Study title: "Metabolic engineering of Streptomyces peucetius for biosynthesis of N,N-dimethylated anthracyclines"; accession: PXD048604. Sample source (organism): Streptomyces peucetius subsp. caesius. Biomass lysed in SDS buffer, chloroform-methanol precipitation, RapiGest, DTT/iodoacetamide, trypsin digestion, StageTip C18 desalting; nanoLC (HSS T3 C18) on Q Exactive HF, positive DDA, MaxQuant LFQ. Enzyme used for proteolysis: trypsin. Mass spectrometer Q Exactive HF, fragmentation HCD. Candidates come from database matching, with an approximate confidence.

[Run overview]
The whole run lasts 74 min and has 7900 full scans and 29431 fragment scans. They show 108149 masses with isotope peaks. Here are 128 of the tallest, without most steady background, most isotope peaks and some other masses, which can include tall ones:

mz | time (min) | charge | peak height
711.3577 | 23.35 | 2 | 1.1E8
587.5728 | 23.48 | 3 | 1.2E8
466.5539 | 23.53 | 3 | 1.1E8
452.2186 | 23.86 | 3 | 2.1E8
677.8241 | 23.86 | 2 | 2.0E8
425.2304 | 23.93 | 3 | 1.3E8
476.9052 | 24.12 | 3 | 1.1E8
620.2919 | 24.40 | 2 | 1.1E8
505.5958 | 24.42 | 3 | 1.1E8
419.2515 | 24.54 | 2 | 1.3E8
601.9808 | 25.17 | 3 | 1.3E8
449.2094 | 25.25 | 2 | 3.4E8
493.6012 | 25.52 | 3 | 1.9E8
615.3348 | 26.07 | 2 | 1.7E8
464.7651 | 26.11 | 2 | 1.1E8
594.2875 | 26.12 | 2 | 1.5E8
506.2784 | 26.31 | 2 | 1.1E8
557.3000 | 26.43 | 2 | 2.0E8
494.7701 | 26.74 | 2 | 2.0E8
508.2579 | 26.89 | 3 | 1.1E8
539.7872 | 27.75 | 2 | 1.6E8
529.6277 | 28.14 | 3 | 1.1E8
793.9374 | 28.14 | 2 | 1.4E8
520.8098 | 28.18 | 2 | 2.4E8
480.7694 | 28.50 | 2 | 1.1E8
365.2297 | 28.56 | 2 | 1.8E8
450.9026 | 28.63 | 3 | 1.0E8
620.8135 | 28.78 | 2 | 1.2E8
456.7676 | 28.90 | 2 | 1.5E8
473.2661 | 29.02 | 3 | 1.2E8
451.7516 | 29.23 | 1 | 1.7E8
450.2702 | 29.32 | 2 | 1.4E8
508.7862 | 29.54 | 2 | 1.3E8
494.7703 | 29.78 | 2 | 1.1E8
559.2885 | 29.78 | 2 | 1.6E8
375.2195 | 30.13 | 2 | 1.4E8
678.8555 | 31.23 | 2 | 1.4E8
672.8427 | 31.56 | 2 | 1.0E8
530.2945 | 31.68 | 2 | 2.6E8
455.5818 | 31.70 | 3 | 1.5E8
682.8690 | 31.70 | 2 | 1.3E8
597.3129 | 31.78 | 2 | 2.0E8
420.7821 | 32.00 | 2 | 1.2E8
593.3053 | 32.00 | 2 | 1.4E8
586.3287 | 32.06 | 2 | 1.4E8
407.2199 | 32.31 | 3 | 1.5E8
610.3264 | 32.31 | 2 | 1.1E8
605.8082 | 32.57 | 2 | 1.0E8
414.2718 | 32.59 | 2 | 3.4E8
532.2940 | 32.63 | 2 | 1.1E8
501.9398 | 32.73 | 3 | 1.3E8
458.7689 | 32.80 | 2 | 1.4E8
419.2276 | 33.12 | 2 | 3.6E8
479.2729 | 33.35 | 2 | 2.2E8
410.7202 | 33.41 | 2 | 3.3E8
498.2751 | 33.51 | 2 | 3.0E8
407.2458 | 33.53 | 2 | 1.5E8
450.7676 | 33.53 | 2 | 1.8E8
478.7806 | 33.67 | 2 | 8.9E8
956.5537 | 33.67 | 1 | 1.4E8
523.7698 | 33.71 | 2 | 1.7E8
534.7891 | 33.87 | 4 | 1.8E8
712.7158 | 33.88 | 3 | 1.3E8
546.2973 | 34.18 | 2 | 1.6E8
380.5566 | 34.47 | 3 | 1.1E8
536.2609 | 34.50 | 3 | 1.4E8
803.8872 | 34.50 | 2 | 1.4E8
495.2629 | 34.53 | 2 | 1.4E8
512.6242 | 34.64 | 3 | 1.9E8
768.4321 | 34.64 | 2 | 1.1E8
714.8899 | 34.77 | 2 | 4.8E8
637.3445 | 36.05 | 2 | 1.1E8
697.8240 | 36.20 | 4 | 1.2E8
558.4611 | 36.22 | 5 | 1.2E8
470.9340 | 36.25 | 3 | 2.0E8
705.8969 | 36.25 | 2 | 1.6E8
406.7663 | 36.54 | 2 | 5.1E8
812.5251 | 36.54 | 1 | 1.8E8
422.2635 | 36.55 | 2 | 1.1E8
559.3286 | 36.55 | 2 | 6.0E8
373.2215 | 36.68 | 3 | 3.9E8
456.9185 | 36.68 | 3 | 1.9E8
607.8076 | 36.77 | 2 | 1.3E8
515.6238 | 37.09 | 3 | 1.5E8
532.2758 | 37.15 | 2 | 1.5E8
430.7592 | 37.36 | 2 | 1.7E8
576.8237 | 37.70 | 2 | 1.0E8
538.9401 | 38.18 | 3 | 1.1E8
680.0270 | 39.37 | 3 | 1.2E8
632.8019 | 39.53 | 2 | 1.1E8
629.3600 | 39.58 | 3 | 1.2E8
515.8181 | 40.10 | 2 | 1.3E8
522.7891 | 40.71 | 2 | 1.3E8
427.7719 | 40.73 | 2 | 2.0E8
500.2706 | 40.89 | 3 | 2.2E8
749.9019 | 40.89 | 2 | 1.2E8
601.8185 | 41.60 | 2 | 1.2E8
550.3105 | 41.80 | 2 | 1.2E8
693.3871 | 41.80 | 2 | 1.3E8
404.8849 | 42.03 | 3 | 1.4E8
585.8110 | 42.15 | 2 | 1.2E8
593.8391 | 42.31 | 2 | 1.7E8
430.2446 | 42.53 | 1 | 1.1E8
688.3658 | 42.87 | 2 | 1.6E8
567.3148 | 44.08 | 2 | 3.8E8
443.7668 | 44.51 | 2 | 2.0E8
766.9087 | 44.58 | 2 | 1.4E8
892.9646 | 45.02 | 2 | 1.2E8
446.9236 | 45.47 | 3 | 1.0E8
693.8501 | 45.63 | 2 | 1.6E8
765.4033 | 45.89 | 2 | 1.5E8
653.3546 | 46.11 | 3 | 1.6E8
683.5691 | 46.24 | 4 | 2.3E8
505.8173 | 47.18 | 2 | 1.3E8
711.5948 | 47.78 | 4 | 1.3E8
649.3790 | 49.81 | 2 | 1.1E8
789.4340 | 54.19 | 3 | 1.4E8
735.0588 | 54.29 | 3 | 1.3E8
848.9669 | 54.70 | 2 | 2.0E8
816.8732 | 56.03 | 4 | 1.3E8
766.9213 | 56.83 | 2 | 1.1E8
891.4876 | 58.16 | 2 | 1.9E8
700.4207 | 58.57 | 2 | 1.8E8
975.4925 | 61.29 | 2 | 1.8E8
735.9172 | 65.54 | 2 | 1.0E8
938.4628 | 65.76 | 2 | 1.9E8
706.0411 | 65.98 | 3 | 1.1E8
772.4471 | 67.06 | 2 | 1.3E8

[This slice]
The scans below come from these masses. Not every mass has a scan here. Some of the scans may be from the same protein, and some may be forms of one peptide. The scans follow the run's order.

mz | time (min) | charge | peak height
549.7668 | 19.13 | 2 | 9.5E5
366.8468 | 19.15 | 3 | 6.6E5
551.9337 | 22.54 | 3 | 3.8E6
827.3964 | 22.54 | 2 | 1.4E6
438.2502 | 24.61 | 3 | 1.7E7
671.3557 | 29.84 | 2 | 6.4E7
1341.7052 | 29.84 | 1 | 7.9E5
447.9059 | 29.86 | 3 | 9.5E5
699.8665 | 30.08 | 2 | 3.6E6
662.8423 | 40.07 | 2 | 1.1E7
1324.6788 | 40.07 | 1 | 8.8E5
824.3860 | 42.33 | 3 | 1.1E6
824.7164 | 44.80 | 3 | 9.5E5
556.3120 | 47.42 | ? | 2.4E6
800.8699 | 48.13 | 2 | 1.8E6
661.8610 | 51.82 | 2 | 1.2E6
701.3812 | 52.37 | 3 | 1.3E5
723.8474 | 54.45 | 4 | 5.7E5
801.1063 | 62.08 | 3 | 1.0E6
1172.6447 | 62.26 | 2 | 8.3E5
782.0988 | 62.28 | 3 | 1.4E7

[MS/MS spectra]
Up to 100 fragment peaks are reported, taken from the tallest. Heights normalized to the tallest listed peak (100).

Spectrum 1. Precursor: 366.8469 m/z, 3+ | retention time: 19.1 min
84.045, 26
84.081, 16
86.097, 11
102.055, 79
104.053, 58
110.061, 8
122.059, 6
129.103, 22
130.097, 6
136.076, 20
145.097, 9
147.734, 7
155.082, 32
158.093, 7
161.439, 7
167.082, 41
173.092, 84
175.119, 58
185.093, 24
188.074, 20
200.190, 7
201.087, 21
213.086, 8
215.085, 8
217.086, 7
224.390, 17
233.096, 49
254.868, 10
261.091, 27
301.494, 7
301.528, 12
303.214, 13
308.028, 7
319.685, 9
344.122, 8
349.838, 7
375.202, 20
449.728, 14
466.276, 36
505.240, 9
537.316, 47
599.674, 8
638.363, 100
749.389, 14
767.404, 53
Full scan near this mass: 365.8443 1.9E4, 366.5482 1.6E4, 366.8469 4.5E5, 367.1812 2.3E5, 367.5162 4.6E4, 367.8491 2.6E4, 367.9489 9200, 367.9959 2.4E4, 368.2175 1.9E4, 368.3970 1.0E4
Call: AEMETAYKR 0.99
Peak labels: y5 at 638.363, a2 at 173.092, immonium E at 102.055, immonium M at 104.053, y1 at 175.119, y6 at 767.404, internal EM-CO at 233.096, y4 at 537.316, y3 at 466.276, internal EM at 261.091, immonium E-H2O at 84.045, b2 at 201.087, y6-H2O^2+ at 375.202, immonium Y at 136.076, immonium K-NH3 at 84.081, y7^2+ at 449.728, y6-H2O at 749.389, y2 at 303.214, y5^2+ at 319.685, y8-H2O^2+ at 505.240, y1-NH3 at 158.093

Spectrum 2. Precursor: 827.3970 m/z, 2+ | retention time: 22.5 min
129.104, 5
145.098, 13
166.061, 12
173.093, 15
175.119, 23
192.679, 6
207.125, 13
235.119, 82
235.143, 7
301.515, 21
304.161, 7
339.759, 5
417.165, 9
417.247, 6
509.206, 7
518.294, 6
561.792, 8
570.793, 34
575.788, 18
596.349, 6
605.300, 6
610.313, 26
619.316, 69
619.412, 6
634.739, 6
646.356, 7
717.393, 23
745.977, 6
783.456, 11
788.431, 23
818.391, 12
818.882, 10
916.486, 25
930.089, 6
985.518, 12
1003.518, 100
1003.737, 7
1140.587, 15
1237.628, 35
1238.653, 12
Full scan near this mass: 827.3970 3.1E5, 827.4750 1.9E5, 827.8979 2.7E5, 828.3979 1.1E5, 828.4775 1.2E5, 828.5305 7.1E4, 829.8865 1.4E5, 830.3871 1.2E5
Call: TAEDPHSQAAQTLER 0.99
Peak labels: y9 at 1003.518, internal PH at 235.119, y11^2+ at 619.316, y11 at 1237.628, y10^2+ at 570.793, y11-H2O^2+ at 610.313, y8 at 916.486, y6 at 717.393, y1 at 175.119, y7 at 788.431, y10 at 1140.587, b2 at 173.093, a2 at 145.098, internal PH-CO at 207.125, prec-H2O^2+ at 818.391, y9-H2O at 985.518, prec-NH3^2+ at 818.882, b4 at 417.165, y10-H2O^2+ at 561.792, y2 at 304.161, y5 at 646.356, y4 at 518.294, y3 at 417.247

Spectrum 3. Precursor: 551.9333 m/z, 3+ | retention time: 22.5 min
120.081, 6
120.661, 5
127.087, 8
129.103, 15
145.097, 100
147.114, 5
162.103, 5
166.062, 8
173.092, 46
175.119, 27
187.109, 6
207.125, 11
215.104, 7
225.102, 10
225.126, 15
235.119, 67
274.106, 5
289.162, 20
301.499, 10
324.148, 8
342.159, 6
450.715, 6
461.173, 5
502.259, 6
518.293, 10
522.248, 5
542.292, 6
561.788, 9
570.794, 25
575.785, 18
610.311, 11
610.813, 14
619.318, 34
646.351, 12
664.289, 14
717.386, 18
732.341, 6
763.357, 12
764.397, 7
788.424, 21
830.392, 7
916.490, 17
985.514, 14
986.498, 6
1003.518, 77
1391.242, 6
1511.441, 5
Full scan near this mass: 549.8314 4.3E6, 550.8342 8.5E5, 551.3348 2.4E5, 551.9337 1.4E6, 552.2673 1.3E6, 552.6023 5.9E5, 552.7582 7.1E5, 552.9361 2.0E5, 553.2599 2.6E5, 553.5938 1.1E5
Same neutral mass as scan 2, in a different charge state and at about the same time. Recurring here: scan 2's y4, y5, y6, y7, y8, y9, y10^2+ and y11^2+.
Call: TAEDPHSQAAQTLER 0.99
Peak labels: a2 at 145.097, y9 at 1003.518, internal PH at 235.119, b2 at 173.092, y11^2+ at 619.318, y1 at 175.119, y10^2+ at 570.794, y7 at 788.424, y6 at 717.386, y8 at 916.490, y11-NH3^2+ at 610.813, y9-H2O at 985.514, y5 at 646.351, internal PH-CO at 207.125, y11-H2O^2+ at 610.311, y4 at 518.293, y10-H2O^2+ at 561.788, y13-H2O^2+ at 732.341, y9-NH3 at 986.498, y9^2+ at 502.259

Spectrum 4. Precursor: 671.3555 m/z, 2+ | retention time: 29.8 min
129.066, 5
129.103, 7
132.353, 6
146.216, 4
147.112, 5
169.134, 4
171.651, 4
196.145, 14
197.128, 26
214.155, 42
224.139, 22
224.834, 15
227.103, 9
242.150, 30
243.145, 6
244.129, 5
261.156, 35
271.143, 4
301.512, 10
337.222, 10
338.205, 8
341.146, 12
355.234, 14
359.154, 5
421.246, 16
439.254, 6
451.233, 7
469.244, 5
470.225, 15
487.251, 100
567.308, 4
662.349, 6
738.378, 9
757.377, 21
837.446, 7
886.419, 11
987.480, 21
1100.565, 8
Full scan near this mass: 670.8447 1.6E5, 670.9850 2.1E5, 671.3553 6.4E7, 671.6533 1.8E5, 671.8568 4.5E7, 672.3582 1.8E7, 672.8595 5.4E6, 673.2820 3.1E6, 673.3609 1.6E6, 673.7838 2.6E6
Call: QLITEGGGVPENK 0.99
Peak labels: y4 at 487.251, a2 at 214.155, y2 at 261.156, b2 at 242.150, internal VP at 197.128, b2-H2O at 224.139, y8 at 757.377, y10 at 987.480, y4-NH3 at 470.225, b3 at 355.234, internal PEN at 341.146, y9 at 886.419, b3-H2O at 337.222, b8-H2O at 738.378, internal PE at 227.103, y11 at 1100.565, b3-NH3 at 338.205, b9-H2O at 837.446, y1-H2O at 129.103, b4-NH3 at 439.254, y2-H2O at 243.145, prec-H2O^2+ at 662.349, y1 at 147.112, y4-H2O at 469.244, y2-NH3 at 244.129, internal GGGV at 271.143, b5-H2O at 567.308, internal VP-CO at 169.134

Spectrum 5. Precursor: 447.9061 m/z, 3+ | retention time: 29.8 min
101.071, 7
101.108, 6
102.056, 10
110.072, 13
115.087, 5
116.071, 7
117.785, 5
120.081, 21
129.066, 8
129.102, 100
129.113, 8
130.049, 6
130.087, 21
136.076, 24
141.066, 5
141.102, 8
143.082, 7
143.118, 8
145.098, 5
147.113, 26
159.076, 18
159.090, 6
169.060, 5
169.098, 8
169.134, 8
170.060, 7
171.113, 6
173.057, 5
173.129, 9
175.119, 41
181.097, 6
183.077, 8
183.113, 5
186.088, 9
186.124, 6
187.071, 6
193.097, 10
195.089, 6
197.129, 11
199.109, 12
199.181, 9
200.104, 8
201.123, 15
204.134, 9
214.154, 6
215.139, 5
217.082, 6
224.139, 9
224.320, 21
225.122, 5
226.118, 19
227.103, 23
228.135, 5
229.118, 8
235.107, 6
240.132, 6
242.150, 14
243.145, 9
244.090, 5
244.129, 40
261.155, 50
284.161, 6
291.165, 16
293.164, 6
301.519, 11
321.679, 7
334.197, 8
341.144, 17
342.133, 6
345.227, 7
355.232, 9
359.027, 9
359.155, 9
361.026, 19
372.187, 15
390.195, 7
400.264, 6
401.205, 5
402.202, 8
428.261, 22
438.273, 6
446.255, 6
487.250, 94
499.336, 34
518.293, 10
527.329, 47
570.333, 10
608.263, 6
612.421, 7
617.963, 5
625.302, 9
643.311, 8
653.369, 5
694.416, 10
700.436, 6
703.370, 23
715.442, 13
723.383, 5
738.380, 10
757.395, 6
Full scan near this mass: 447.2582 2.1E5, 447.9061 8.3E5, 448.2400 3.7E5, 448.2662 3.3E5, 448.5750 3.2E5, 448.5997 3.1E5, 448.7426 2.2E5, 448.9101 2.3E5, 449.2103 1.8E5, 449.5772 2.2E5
The same neutral mass as scan 4, in a different charge state and at about the same time. Recurring here: scan 4's b2, b3, y1, y2 and y4.
Call: QLITEGGGVPENK 0.99
Peak labels: y1-H2O at 129.102, y4 at 487.250, y2 at 261.155, y4^2+ at 244.129, y1 at 147.113, y1-NH3 at 130.087, internal PEN at 341.144, y3-H2O at 372.187, b2 at 242.150, b8-H2O at 738.380, immonium E at 102.056, b2-H2O at 224.139, y2-H2O at 243.145, b3 at 355.232, a1 at 101.071, y3 at 390.195, immonium K at 101.108, a2 at 214.154, b4-H2O at 438.273, internal ITEG at 401.205, b2-NH3 at 225.122

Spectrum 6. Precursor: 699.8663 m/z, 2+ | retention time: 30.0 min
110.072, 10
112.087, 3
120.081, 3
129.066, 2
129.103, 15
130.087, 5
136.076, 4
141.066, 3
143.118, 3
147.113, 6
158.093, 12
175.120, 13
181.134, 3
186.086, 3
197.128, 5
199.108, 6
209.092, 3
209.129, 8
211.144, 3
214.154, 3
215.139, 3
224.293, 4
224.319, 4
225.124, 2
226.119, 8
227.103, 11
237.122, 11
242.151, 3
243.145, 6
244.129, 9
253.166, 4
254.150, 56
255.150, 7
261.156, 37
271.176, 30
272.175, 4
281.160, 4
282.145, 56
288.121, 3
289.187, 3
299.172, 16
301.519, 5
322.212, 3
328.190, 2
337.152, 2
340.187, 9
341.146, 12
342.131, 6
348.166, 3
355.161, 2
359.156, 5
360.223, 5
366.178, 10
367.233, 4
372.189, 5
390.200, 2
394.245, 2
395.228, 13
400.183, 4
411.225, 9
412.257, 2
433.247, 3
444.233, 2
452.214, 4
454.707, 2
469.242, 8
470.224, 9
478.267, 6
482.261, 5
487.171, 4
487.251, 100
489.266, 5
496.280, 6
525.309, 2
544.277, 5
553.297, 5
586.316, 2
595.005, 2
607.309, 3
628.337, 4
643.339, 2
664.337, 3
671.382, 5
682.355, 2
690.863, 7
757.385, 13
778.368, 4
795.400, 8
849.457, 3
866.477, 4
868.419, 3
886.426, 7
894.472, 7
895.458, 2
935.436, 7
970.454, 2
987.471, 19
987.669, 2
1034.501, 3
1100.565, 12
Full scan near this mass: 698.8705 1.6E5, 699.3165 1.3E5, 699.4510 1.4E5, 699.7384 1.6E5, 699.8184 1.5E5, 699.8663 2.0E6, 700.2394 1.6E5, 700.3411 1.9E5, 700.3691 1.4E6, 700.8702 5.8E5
Call: [Carbamidomethyl]-QLITEGGGVPENK 0.45; else another sequence or form 0.55
Peak labels: y4 at 487.251, b2-NH3 at 282.145, internal GVP at 254.150, y2 at 261.156, a2 at 271.176, y10 at 987.471, b2 at 299.172, y1-H2O at 129.103, y8 at 757.385, b3-NH3 at 395.228, a1 at 158.093, internal PEN at 341.146, y11 at 1100.565, internal PE at 227.103, y4-NH3 at 470.224, y2-NH3 at 244.129, y4-H2O at 469.242, b8-H2O at 795.400, y9 at 886.426, b9-H2O at 894.472, prec-H2O^2+ at 690.863, b4-NH3 at 496.280, y2-H2O at 243.145, internal PE-CO at 199.108, y1 at 147.113, internal VP at 197.128, y3-H2O at 372.189, y1-NH3 at 130.087, b2-H2O at 281.160, internal IT at 215.139, y9-H2O at 868.419, internal PE-H2O at 209.092, b1 at 186.086, internal TEG at 288.121, b9-NH3 at 895.458, y3 at 390.200, b3-H2O at 394.245, b3 at 412.257, y5 at 586.316, y7-H2O at 682.355, y6 at 643.339, y10-NH3 at 970.454

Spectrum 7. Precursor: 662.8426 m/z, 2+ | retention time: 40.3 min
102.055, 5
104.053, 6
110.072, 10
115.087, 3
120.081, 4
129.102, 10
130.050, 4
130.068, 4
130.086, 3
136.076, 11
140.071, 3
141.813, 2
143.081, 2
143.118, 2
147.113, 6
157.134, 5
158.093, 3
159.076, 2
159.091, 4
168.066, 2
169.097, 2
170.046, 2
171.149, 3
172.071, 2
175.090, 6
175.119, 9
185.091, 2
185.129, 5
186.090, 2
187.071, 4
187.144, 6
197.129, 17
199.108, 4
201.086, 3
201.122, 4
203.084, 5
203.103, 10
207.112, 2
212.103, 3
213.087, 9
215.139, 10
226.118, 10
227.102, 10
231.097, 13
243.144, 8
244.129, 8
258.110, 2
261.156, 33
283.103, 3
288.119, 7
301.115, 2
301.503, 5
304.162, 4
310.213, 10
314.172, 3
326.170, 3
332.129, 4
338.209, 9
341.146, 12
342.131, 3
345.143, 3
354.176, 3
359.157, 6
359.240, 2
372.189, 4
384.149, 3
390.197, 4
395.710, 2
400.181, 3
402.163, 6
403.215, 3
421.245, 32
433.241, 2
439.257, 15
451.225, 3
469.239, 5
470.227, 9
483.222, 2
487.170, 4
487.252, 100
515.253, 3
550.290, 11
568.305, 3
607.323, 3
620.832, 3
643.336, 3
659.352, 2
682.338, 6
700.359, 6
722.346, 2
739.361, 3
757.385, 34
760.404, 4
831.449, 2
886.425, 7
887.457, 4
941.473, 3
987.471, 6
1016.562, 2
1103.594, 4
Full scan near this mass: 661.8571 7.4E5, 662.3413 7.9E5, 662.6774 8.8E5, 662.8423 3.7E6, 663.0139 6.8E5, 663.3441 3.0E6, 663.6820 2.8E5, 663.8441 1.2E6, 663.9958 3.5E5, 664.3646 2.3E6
Relative to scan 4, this peptide measures about 17.03 Da lighter. The peaks in common include that scan's y1, y2, y4, y8, y9 and y10. Shifted by that mass: that scan's b3 to 338.209.
Call: [Gln->pyro-Glu]-QLITEGGGVPENK 0.99
Peak labels: y4 at 487.252, y8 at 757.385, y2 at 261.156, b4-H2O at 421.245, a2 at 197.129, b4 at 439.257, internal TE at 231.097, internal PEN at 341.146, b5-H2O at 550.290, y1-H2O at 129.102, a3 at 310.213, internal IT at 215.139, internal PE at 227.102, internal TE-CO at 203.103, internal TE-H2O at 213.087, b3 at 338.209, y4-NH3 at 470.227, y2-NH3 at 244.129, y2-H2O at 243.144, internal TEG at 288.119, y9 at 886.425, b7 at 682.338, internal IT-CO at 187.144, y7 at 700.359, y10 at 987.471, y1 at 147.113, y4-H2O at 469.239, immonium E at 102.055, y3 at 390.197, y3-H2O at 372.189, internal EG at 187.071, internal PE-CO at 199.108, internal TEGG at 345.143, internal VPE at 326.170, y6 at 643.336, b5 at 568.305, b8 at 739.361, y12^2+ at 607.323, y1-NH3 at 130.086, internal GGG at 172.071, internal EGGG at 301.115, b8-NH3 at 722.346, b2-H2O at 207.112, internal EG-CO at 159.076

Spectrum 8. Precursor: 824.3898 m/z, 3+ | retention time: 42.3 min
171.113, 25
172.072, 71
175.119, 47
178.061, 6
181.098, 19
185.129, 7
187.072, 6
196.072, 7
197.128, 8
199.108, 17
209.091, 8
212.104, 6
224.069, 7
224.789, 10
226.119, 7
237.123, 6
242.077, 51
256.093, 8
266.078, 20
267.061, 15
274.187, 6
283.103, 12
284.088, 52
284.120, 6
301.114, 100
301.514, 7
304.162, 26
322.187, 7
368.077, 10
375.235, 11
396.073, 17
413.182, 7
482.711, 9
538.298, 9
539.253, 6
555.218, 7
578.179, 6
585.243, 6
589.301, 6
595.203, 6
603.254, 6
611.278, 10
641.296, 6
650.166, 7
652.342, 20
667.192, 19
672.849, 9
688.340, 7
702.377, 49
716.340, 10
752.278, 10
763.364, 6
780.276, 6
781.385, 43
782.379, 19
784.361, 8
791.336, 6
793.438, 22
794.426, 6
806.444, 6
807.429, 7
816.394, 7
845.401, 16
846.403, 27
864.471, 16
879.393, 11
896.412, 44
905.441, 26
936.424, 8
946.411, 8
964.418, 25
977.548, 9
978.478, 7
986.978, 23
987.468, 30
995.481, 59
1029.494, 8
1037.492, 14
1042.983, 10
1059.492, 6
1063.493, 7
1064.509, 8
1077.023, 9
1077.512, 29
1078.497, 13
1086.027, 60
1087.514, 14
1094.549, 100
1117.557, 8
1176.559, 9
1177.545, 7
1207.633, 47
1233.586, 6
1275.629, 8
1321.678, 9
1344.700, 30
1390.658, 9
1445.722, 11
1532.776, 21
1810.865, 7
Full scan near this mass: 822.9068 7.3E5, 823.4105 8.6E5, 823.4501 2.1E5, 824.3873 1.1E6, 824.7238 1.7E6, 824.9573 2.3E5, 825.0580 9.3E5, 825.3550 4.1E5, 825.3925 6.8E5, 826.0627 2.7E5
Call: NGEPTYGGYSTHIVVDENYTVR 0.99
Peak labels: b3 at 301.114, y9 at 1094.549, b2 at 172.072, y19^2+ at 1086.027, y8 at 995.481, b3-NH3 at 284.088, y1 at 175.119, y10 at 1207.633, y7 at 896.412, y6 at 781.385, y11 at 1344.700, y9-NH3 at 1077.512, y16^2+ at 905.441, internal PT-CO at 171.113, y17^2+ at 986.978, y13 at 1532.776, y5 at 652.342, internal PT-H2O at 181.098, internal PT at 199.108, y18^2+ at 1037.492, b3-H2O at 283.103, y7-NH3 at 879.393, y3 at 375.235, y11^2+ at 672.849, y4 at 538.298, y19-H2O^2+ at 1077.023, y2 at 274.187, internal GE at 187.072

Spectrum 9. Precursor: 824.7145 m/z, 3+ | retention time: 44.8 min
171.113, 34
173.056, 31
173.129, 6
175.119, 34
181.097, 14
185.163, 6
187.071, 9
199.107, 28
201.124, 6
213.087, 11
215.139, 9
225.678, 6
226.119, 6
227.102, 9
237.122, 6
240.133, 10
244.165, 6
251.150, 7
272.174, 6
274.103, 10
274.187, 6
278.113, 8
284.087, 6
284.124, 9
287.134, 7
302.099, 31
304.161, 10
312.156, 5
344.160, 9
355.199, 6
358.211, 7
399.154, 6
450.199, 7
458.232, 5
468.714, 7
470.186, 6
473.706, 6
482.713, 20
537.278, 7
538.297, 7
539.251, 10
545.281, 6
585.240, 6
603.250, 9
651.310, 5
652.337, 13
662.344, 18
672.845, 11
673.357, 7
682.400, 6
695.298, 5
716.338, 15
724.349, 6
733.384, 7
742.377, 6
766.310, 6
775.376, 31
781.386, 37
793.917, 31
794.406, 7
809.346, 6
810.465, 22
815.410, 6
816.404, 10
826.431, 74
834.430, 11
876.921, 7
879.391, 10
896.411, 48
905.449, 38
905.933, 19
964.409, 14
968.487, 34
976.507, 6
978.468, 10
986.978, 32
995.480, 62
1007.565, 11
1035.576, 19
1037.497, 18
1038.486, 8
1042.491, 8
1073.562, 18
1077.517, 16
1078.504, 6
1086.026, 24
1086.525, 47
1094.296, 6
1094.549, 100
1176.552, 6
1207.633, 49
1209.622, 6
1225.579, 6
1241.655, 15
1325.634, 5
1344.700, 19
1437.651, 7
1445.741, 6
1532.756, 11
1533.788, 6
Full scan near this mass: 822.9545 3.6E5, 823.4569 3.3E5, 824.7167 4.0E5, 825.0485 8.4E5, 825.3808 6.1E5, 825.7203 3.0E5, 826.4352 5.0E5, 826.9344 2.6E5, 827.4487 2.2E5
Compared with scan 8, this peptide measures about 0.97 Da heavier. The peaks in common include that scan's y9, y10, y11, y11^2+, y16^2+, y17^2+, y18^2+ and y19^2+.
Call: N[Deamidated]GEPTYGGYSTHIVVDENYTVR 0.95
Peak labels: y9 at 1094.549, y8 at 995.480, y10 at 1207.633, y7 at 896.411, y19^2+ iso1 at 1086.525, y16^2+ at 905.449, y6 at 781.386, y1 at 175.119, internal PT-CO at 171.113, y17^2+ at 986.978, b2 at 173.056, b3 at 302.099, internal PT at 199.107, y19^2+ at 1086.026, y11 at 1344.700, y18^2+ at 1037.497, y9-NH3 at 1077.517, internal PT-H2O at 181.097, y5 at 652.337, y11^2+ at 672.845, a3 at 274.103, y7-NH3 at 879.391, internal GEP at 284.124, internal GE at 187.071, internal EP at 227.102, internal NY at 278.113, y4 at 538.297, y3-NH3 at 358.211, internal HI at 251.150, y19^3+ at 724.349, b3-H2O at 284.087, y12 at 1445.741, b4 at 399.154, internal TV-CO at 173.129, y2 at 274.187, internal TV at 201.124

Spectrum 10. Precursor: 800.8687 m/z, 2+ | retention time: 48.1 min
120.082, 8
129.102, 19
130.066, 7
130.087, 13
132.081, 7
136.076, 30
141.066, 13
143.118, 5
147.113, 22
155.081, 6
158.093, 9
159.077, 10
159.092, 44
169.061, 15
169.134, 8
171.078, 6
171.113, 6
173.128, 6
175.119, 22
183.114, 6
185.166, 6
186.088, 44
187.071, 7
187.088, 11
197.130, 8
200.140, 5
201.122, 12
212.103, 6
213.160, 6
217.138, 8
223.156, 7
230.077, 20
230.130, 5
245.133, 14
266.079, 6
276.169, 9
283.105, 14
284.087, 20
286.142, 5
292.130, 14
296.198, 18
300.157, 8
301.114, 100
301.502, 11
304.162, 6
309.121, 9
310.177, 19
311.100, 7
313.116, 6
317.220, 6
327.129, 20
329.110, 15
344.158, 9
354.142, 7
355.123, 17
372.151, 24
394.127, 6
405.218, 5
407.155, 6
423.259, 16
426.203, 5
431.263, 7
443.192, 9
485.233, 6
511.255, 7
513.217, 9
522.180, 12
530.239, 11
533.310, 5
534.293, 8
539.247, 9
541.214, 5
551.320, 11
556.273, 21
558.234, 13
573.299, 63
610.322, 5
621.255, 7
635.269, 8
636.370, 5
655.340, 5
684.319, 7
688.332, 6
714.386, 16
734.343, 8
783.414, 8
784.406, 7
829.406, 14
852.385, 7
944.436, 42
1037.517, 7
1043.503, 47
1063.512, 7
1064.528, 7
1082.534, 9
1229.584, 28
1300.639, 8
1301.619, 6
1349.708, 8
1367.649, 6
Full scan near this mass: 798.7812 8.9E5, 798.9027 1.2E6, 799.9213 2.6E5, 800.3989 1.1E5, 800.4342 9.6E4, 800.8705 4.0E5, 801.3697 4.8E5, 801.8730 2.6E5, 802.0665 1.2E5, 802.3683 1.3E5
Call: ANDAWVDDYQLYK 0.99
Peak labels: b3 at 301.114, y8 at 1043.503, b2 at 186.088, immonium W at 159.092, y7 at 944.436, immonium Y at 136.076, y9 at 1229.584, b4 at 372.151, y1 at 147.113, b3-NH3 at 284.087, internal ND at 230.077, y1-H2O at 129.102, y2 at 310.177, b4-NH3 at 355.123, y3 at 423.259, y5 at 714.386, b2-NH3 at 169.061, y6 at 829.406, internal YQ at 292.130, b3-H2O at 283.105, b5 at 558.234, y1-NH3 at 130.087, internal DDYQ at 522.180, a5 at 530.239, y4 at 551.320, internal DA-CO at 159.077, a2 at 158.093, a4 at 344.158, y4-NH3 at 534.293, b4-H2O at 354.142, internal DA at 187.071, internal DYQ at 407.155, internal DDY at 394.127, y4-H2O at 533.310

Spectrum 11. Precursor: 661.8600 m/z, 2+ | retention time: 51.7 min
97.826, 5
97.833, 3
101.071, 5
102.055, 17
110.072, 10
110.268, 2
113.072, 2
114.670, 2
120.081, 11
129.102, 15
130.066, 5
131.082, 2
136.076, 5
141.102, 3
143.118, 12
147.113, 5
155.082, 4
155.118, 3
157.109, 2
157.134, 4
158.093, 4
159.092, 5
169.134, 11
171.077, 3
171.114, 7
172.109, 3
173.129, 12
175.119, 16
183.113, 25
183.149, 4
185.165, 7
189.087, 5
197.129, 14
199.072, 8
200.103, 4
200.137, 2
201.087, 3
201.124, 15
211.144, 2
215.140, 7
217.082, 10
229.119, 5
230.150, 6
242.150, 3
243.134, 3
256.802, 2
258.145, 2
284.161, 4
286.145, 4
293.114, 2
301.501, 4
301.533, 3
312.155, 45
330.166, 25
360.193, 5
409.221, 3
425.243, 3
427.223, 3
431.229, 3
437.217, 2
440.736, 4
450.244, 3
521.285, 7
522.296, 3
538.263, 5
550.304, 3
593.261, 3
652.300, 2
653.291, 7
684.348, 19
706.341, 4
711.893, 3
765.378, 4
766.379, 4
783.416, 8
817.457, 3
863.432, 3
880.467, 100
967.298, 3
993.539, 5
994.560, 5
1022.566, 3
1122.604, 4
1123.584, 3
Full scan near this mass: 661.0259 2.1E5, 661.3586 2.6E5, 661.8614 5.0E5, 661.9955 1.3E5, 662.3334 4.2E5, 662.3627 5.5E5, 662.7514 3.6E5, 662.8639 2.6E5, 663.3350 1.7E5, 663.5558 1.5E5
Call: LSELPVYAFQR 0.99
Peak labels: y7 at 880.467, b3-H2O at 312.155, b3 at 330.166, b2-H2O at 183.113, y5 at 684.348, immonium E at 102.055, y1 at 175.119, b2 at 201.124, internal PV at 197.129, a2 at 173.129, immonium F at 120.081, internal PV-CO at 169.134, internal SE at 217.082, internal SE-H2O at 199.072, y6 at 783.416, y4 at 521.285, internal EL-CO at 215.140, immonium Y at 136.076, internal SE-CO at 189.087, y8 at 993.539, internal PVY at 360.193, immonium Q at 101.071, y6-NH3 at 766.379, y9 at 1122.604, y7^2+ at 440.736, y1-NH3 at 158.093, internal LP-CO at 183.149, y7-NH3 at 863.432, internal PVYA at 431.229, b5-H2O at 522.296, internal EL at 243.134, b4-H2O at 425.243, y3 at 450.244, internal LP at 211.144, y1-H2O at 157.109

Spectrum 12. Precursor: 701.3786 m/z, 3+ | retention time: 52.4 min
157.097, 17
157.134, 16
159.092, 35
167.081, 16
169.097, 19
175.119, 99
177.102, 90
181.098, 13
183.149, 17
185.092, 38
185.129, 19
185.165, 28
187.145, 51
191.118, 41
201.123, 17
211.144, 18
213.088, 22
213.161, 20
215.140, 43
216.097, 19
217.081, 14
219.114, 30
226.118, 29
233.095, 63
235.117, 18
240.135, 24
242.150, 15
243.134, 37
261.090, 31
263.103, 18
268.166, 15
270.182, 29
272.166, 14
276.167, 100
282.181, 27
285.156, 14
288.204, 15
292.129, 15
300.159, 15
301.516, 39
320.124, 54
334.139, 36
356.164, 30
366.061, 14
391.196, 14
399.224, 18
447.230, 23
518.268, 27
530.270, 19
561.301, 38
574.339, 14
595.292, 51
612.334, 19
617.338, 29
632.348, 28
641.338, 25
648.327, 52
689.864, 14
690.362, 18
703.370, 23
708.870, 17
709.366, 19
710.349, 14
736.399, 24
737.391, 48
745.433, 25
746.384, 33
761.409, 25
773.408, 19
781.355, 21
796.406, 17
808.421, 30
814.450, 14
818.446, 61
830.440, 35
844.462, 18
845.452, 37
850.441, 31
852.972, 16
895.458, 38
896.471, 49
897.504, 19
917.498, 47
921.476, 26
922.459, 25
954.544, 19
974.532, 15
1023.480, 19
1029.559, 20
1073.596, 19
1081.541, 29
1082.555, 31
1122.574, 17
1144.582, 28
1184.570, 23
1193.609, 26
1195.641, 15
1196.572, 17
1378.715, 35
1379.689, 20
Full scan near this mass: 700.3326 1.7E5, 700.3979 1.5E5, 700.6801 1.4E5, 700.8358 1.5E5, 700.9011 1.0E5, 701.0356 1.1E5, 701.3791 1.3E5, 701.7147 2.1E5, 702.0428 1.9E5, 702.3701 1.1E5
Call: no reliable match

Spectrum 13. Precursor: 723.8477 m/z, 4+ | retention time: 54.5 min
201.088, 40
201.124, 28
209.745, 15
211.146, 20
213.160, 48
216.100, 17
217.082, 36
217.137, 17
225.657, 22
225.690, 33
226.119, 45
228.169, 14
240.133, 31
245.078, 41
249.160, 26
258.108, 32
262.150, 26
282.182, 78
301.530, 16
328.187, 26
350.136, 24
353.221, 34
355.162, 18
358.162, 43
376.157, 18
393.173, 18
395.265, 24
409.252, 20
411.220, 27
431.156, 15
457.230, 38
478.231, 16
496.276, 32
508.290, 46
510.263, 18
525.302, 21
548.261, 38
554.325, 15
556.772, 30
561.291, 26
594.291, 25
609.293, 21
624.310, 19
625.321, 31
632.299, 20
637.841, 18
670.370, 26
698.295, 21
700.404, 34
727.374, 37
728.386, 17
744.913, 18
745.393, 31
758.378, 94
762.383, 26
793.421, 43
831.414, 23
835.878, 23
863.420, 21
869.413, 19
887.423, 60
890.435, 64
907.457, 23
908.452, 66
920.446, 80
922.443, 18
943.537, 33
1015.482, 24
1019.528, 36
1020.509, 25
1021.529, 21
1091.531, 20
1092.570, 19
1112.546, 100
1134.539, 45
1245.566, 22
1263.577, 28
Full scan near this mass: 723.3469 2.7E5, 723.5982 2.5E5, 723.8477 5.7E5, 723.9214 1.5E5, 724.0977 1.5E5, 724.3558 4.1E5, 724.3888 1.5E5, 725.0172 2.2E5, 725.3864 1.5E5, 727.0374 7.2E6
Call: not identified

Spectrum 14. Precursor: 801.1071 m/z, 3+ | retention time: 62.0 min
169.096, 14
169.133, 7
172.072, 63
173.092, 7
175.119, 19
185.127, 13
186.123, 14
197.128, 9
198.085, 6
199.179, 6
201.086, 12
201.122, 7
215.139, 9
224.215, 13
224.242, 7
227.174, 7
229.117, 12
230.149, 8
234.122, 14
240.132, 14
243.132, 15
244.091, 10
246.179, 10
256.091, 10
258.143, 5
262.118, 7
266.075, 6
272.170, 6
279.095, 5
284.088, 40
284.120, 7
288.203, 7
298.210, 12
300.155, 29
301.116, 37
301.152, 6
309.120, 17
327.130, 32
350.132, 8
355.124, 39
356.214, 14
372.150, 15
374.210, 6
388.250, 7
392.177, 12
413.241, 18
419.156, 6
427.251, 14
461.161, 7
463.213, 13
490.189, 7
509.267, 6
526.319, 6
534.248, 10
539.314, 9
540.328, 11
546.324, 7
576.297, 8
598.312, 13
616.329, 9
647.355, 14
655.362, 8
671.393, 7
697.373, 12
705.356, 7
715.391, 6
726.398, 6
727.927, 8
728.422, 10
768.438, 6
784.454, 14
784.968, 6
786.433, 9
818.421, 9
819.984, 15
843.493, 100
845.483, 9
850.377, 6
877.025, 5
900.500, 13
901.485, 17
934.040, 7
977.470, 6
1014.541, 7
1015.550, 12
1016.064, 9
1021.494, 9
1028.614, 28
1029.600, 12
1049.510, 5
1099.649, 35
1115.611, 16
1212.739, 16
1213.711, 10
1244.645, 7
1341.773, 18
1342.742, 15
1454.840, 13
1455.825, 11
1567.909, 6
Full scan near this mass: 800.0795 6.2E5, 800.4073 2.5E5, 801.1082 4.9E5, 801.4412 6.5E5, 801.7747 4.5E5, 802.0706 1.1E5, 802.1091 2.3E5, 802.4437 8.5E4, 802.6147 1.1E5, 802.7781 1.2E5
Call: GNEAYDLALLELAK[Carbamidomethyl]PVTGTAAVK 0.75; else another sequence or form 0.25
Peak labels: y9 at 843.493, b2 at 172.072, b3-NH3 at 284.088, b4-NH3 at 355.124, b3 at 301.116, y11 at 1099.649, internal DLA at 300.155, y10 at 1028.614, y13 at 1341.773, y9-H2O^2+ at 413.241, y12 at 1212.739, y21^2+ at 1115.611, y16^2+ at 819.984, b4 at 372.150, internal ALLE at 427.251, internal VTG-H2O at 240.132, y14 at 1454.840, internal LAL at 298.210, y8-H2O at 728.422, y2 at 246.179, y14^2+ at 727.927, internal AYD at 350.132, y13^2+ at 671.393, y18^2+ at 934.040, y4 at 388.250, y6 at 546.324, internal GTAA at 301.152, internal VTG at 258.143

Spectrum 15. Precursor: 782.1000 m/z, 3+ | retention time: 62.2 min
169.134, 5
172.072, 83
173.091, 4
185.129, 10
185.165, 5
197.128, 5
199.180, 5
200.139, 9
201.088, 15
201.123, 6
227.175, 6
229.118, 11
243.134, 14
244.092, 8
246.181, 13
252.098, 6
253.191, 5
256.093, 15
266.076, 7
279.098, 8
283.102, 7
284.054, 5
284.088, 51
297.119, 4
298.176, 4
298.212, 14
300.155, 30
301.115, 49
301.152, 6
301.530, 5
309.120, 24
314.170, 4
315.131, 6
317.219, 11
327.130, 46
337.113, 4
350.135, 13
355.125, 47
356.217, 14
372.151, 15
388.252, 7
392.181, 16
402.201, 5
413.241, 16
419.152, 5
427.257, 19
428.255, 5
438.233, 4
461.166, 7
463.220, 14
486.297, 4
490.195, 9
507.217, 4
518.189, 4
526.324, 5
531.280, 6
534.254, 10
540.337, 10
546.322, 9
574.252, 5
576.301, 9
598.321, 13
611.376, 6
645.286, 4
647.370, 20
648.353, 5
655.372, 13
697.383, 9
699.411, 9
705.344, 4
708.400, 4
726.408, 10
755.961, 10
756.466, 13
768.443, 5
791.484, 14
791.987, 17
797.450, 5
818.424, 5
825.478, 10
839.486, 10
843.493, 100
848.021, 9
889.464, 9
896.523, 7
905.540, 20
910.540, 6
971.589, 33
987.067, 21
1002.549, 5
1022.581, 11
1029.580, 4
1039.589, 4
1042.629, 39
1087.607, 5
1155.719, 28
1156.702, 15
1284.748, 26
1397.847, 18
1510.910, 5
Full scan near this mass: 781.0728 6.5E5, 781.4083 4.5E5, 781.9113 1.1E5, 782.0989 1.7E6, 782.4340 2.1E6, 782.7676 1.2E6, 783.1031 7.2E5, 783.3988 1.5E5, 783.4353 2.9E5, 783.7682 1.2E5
Call: GNEAYDLALLELAKPVTGTAAVK 0.99
Peak labels: y9 at 843.493, b2 at 172.072, b3-NH3 at 284.088, b3 at 301.115, b4-NH3 at 355.125, y11 at 1042.629, y10 at 971.589, internal DLA at 300.155, y12 at 1155.719, y13 at 1284.748, y19^2+ at 987.067, y7 at 647.370, y18^2+ at 905.540, internal ALLE at 427.257, y14 at 1397.847, y16^2+ iso1 at 791.987, y9-H2O^2+ at 413.241, internal YDL at 392.181, b4 at 372.151, internal EA at 201.088, internal AYDL at 463.220, internal LE at 243.134, internal LAL at 298.212, y16^2+ at 791.484, internal LLE at 356.217, y2 at 246.181, internal AYD at 350.135, y15^2+ iso1 at 756.466, y20^2+ at 1022.581, internal DL at 229.118, y3 at 317.219, internal LA at 185.129, y15^2+ at 755.961, y9-H2O at 825.478, y14^2+ at 699.411, internal AK at 200.139, y6 at 546.322, y17^2+ at 848.021, internal YD at 279.098, internal NE at 244.092, y4 at 388.252, b3-H2O at 283.102, y18-H2O^2+ at 896.523, internal VT at 201.123, internal LL at 227.175, internal NEA at 315.131, internal GTAA at 301.152, internal LL-CO at 199.180, internal PV-CO at 169.134, internal PV at 197.128, y15 at 1510.910, internal PVT at 298.176, internal NEA-H2O at 297.119, b5-NH3 at 518.189, internal ELA at 314.170, y10^2+ at 486.297, internal TA at 173.091

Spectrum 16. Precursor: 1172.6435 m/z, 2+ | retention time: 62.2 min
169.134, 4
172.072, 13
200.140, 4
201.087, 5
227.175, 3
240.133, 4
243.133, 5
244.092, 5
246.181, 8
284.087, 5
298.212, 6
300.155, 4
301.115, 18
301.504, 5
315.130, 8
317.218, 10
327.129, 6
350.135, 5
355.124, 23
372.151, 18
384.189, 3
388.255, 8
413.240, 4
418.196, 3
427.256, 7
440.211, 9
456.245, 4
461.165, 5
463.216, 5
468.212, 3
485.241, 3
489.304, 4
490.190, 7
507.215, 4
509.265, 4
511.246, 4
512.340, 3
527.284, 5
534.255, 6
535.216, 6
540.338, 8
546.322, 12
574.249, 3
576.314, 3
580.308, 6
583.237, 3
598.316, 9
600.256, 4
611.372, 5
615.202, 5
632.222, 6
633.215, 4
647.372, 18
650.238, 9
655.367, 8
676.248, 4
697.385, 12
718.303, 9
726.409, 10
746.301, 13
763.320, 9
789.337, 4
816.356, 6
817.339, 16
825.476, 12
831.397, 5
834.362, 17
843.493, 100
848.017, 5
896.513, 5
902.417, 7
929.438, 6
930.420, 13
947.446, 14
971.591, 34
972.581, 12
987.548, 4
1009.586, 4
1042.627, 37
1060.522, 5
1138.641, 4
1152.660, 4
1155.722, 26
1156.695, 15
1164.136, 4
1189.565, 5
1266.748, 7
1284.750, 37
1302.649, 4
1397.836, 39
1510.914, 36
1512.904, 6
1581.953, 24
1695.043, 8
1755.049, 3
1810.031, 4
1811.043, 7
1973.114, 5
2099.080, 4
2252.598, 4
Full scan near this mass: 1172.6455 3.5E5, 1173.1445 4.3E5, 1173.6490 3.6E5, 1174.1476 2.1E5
The same neutral mass as scan 15, at another charge and at about the same time. Shared peaks include that scan's y9, y10, y11, y12, y13, y14, y15 and y17^2+.
Call: GNEAYDLALLELAKPVTGTAAVK 0.99
Peak labels: y9 at 843.493, y14 at 1397.836, y13 at 1284.750, y11 at 1042.627, y15 at 1510.914, y10 at 971.591, y12 at 1155.722, y16 at 1581.953, b4-NH3 at 355.124, y7 at 647.372, b4 at 372.151, b3 at 301.115, b8 at 834.362, b8-NH3 at 817.339, b9 at 947.446, b2 at 172.072, b7-NH3 at 746.301, b9-NH3 at 930.420, y6 at 546.322, y9-H2O at 825.476, y3 at 317.218, b7 at 763.320, b6 at 650.238, y17 at 1695.043, internal NEA at 315.130, y4 at 388.255, y2 at 246.181, internal ALLE at 427.256, y13-H2O at 1266.748, internal LAL at 298.212, b5 at 535.216, b9-H2O at 929.438, b8-H2O at 816.356, b6-H2O at 632.222, y17^2+ at 848.017, b11 at 1189.565, internal AYD at 350.135, internal EA at 201.087, internal PVTGTA at 527.284, internal LE at 243.133, b10 at 1060.522, b3-NH3 at 284.087, internal AYDL at 463.216, y19 at 1973.114, internal NE at 244.092, b12 at 1302.649, internal DLAL at 413.240, internal PVTGT at 456.245, b21 at 2099.080, y5 at 489.304, prec-NH3^2+ at 1164.136, internal DLA at 300.155, b6-NH3 at 633.215, internal AK at 200.140, internal LL at 227.175

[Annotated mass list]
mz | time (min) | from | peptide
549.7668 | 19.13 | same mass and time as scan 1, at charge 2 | AEMETAYKR
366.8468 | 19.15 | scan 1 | AEMETAYKR
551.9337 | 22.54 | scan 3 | TAEDPHSQAAQTLER
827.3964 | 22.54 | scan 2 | TAEDPHSQAAQTLER
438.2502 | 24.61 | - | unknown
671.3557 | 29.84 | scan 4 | QLITEGGGVPENK
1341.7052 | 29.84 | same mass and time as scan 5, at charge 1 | QLITEGGGVPENK
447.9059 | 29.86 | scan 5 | QLITEGGGVPENK
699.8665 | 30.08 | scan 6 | [Carbamidomethyl]-QLITEGGGVPENK (only a guess)
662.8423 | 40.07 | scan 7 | [Gln->pyro-Glu]-QLITEGGGVPENK
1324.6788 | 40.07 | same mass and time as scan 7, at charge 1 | [Gln->pyro-Glu]-QLITEGGGVPENK
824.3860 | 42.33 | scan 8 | NGEPTYGGYSTHIVVDENYTVR
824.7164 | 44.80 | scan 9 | N[Deamidated]GEPTYGGYSTHIVVDENYTVR
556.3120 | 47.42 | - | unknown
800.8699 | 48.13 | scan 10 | ANDAWVDDYQLYK
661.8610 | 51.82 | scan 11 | LSELPVYAFQR
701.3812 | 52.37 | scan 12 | unknown
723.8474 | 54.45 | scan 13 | unknown
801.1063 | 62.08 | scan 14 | GNEAYDLALLELAK[Carbamidomethyl]PVTGTAAVK (uncertain)
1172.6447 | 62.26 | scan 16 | GNEAYDLALLELAKPVTGTAAVK
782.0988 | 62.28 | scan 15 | GNEAYDLALLELAKPVTGTAAVK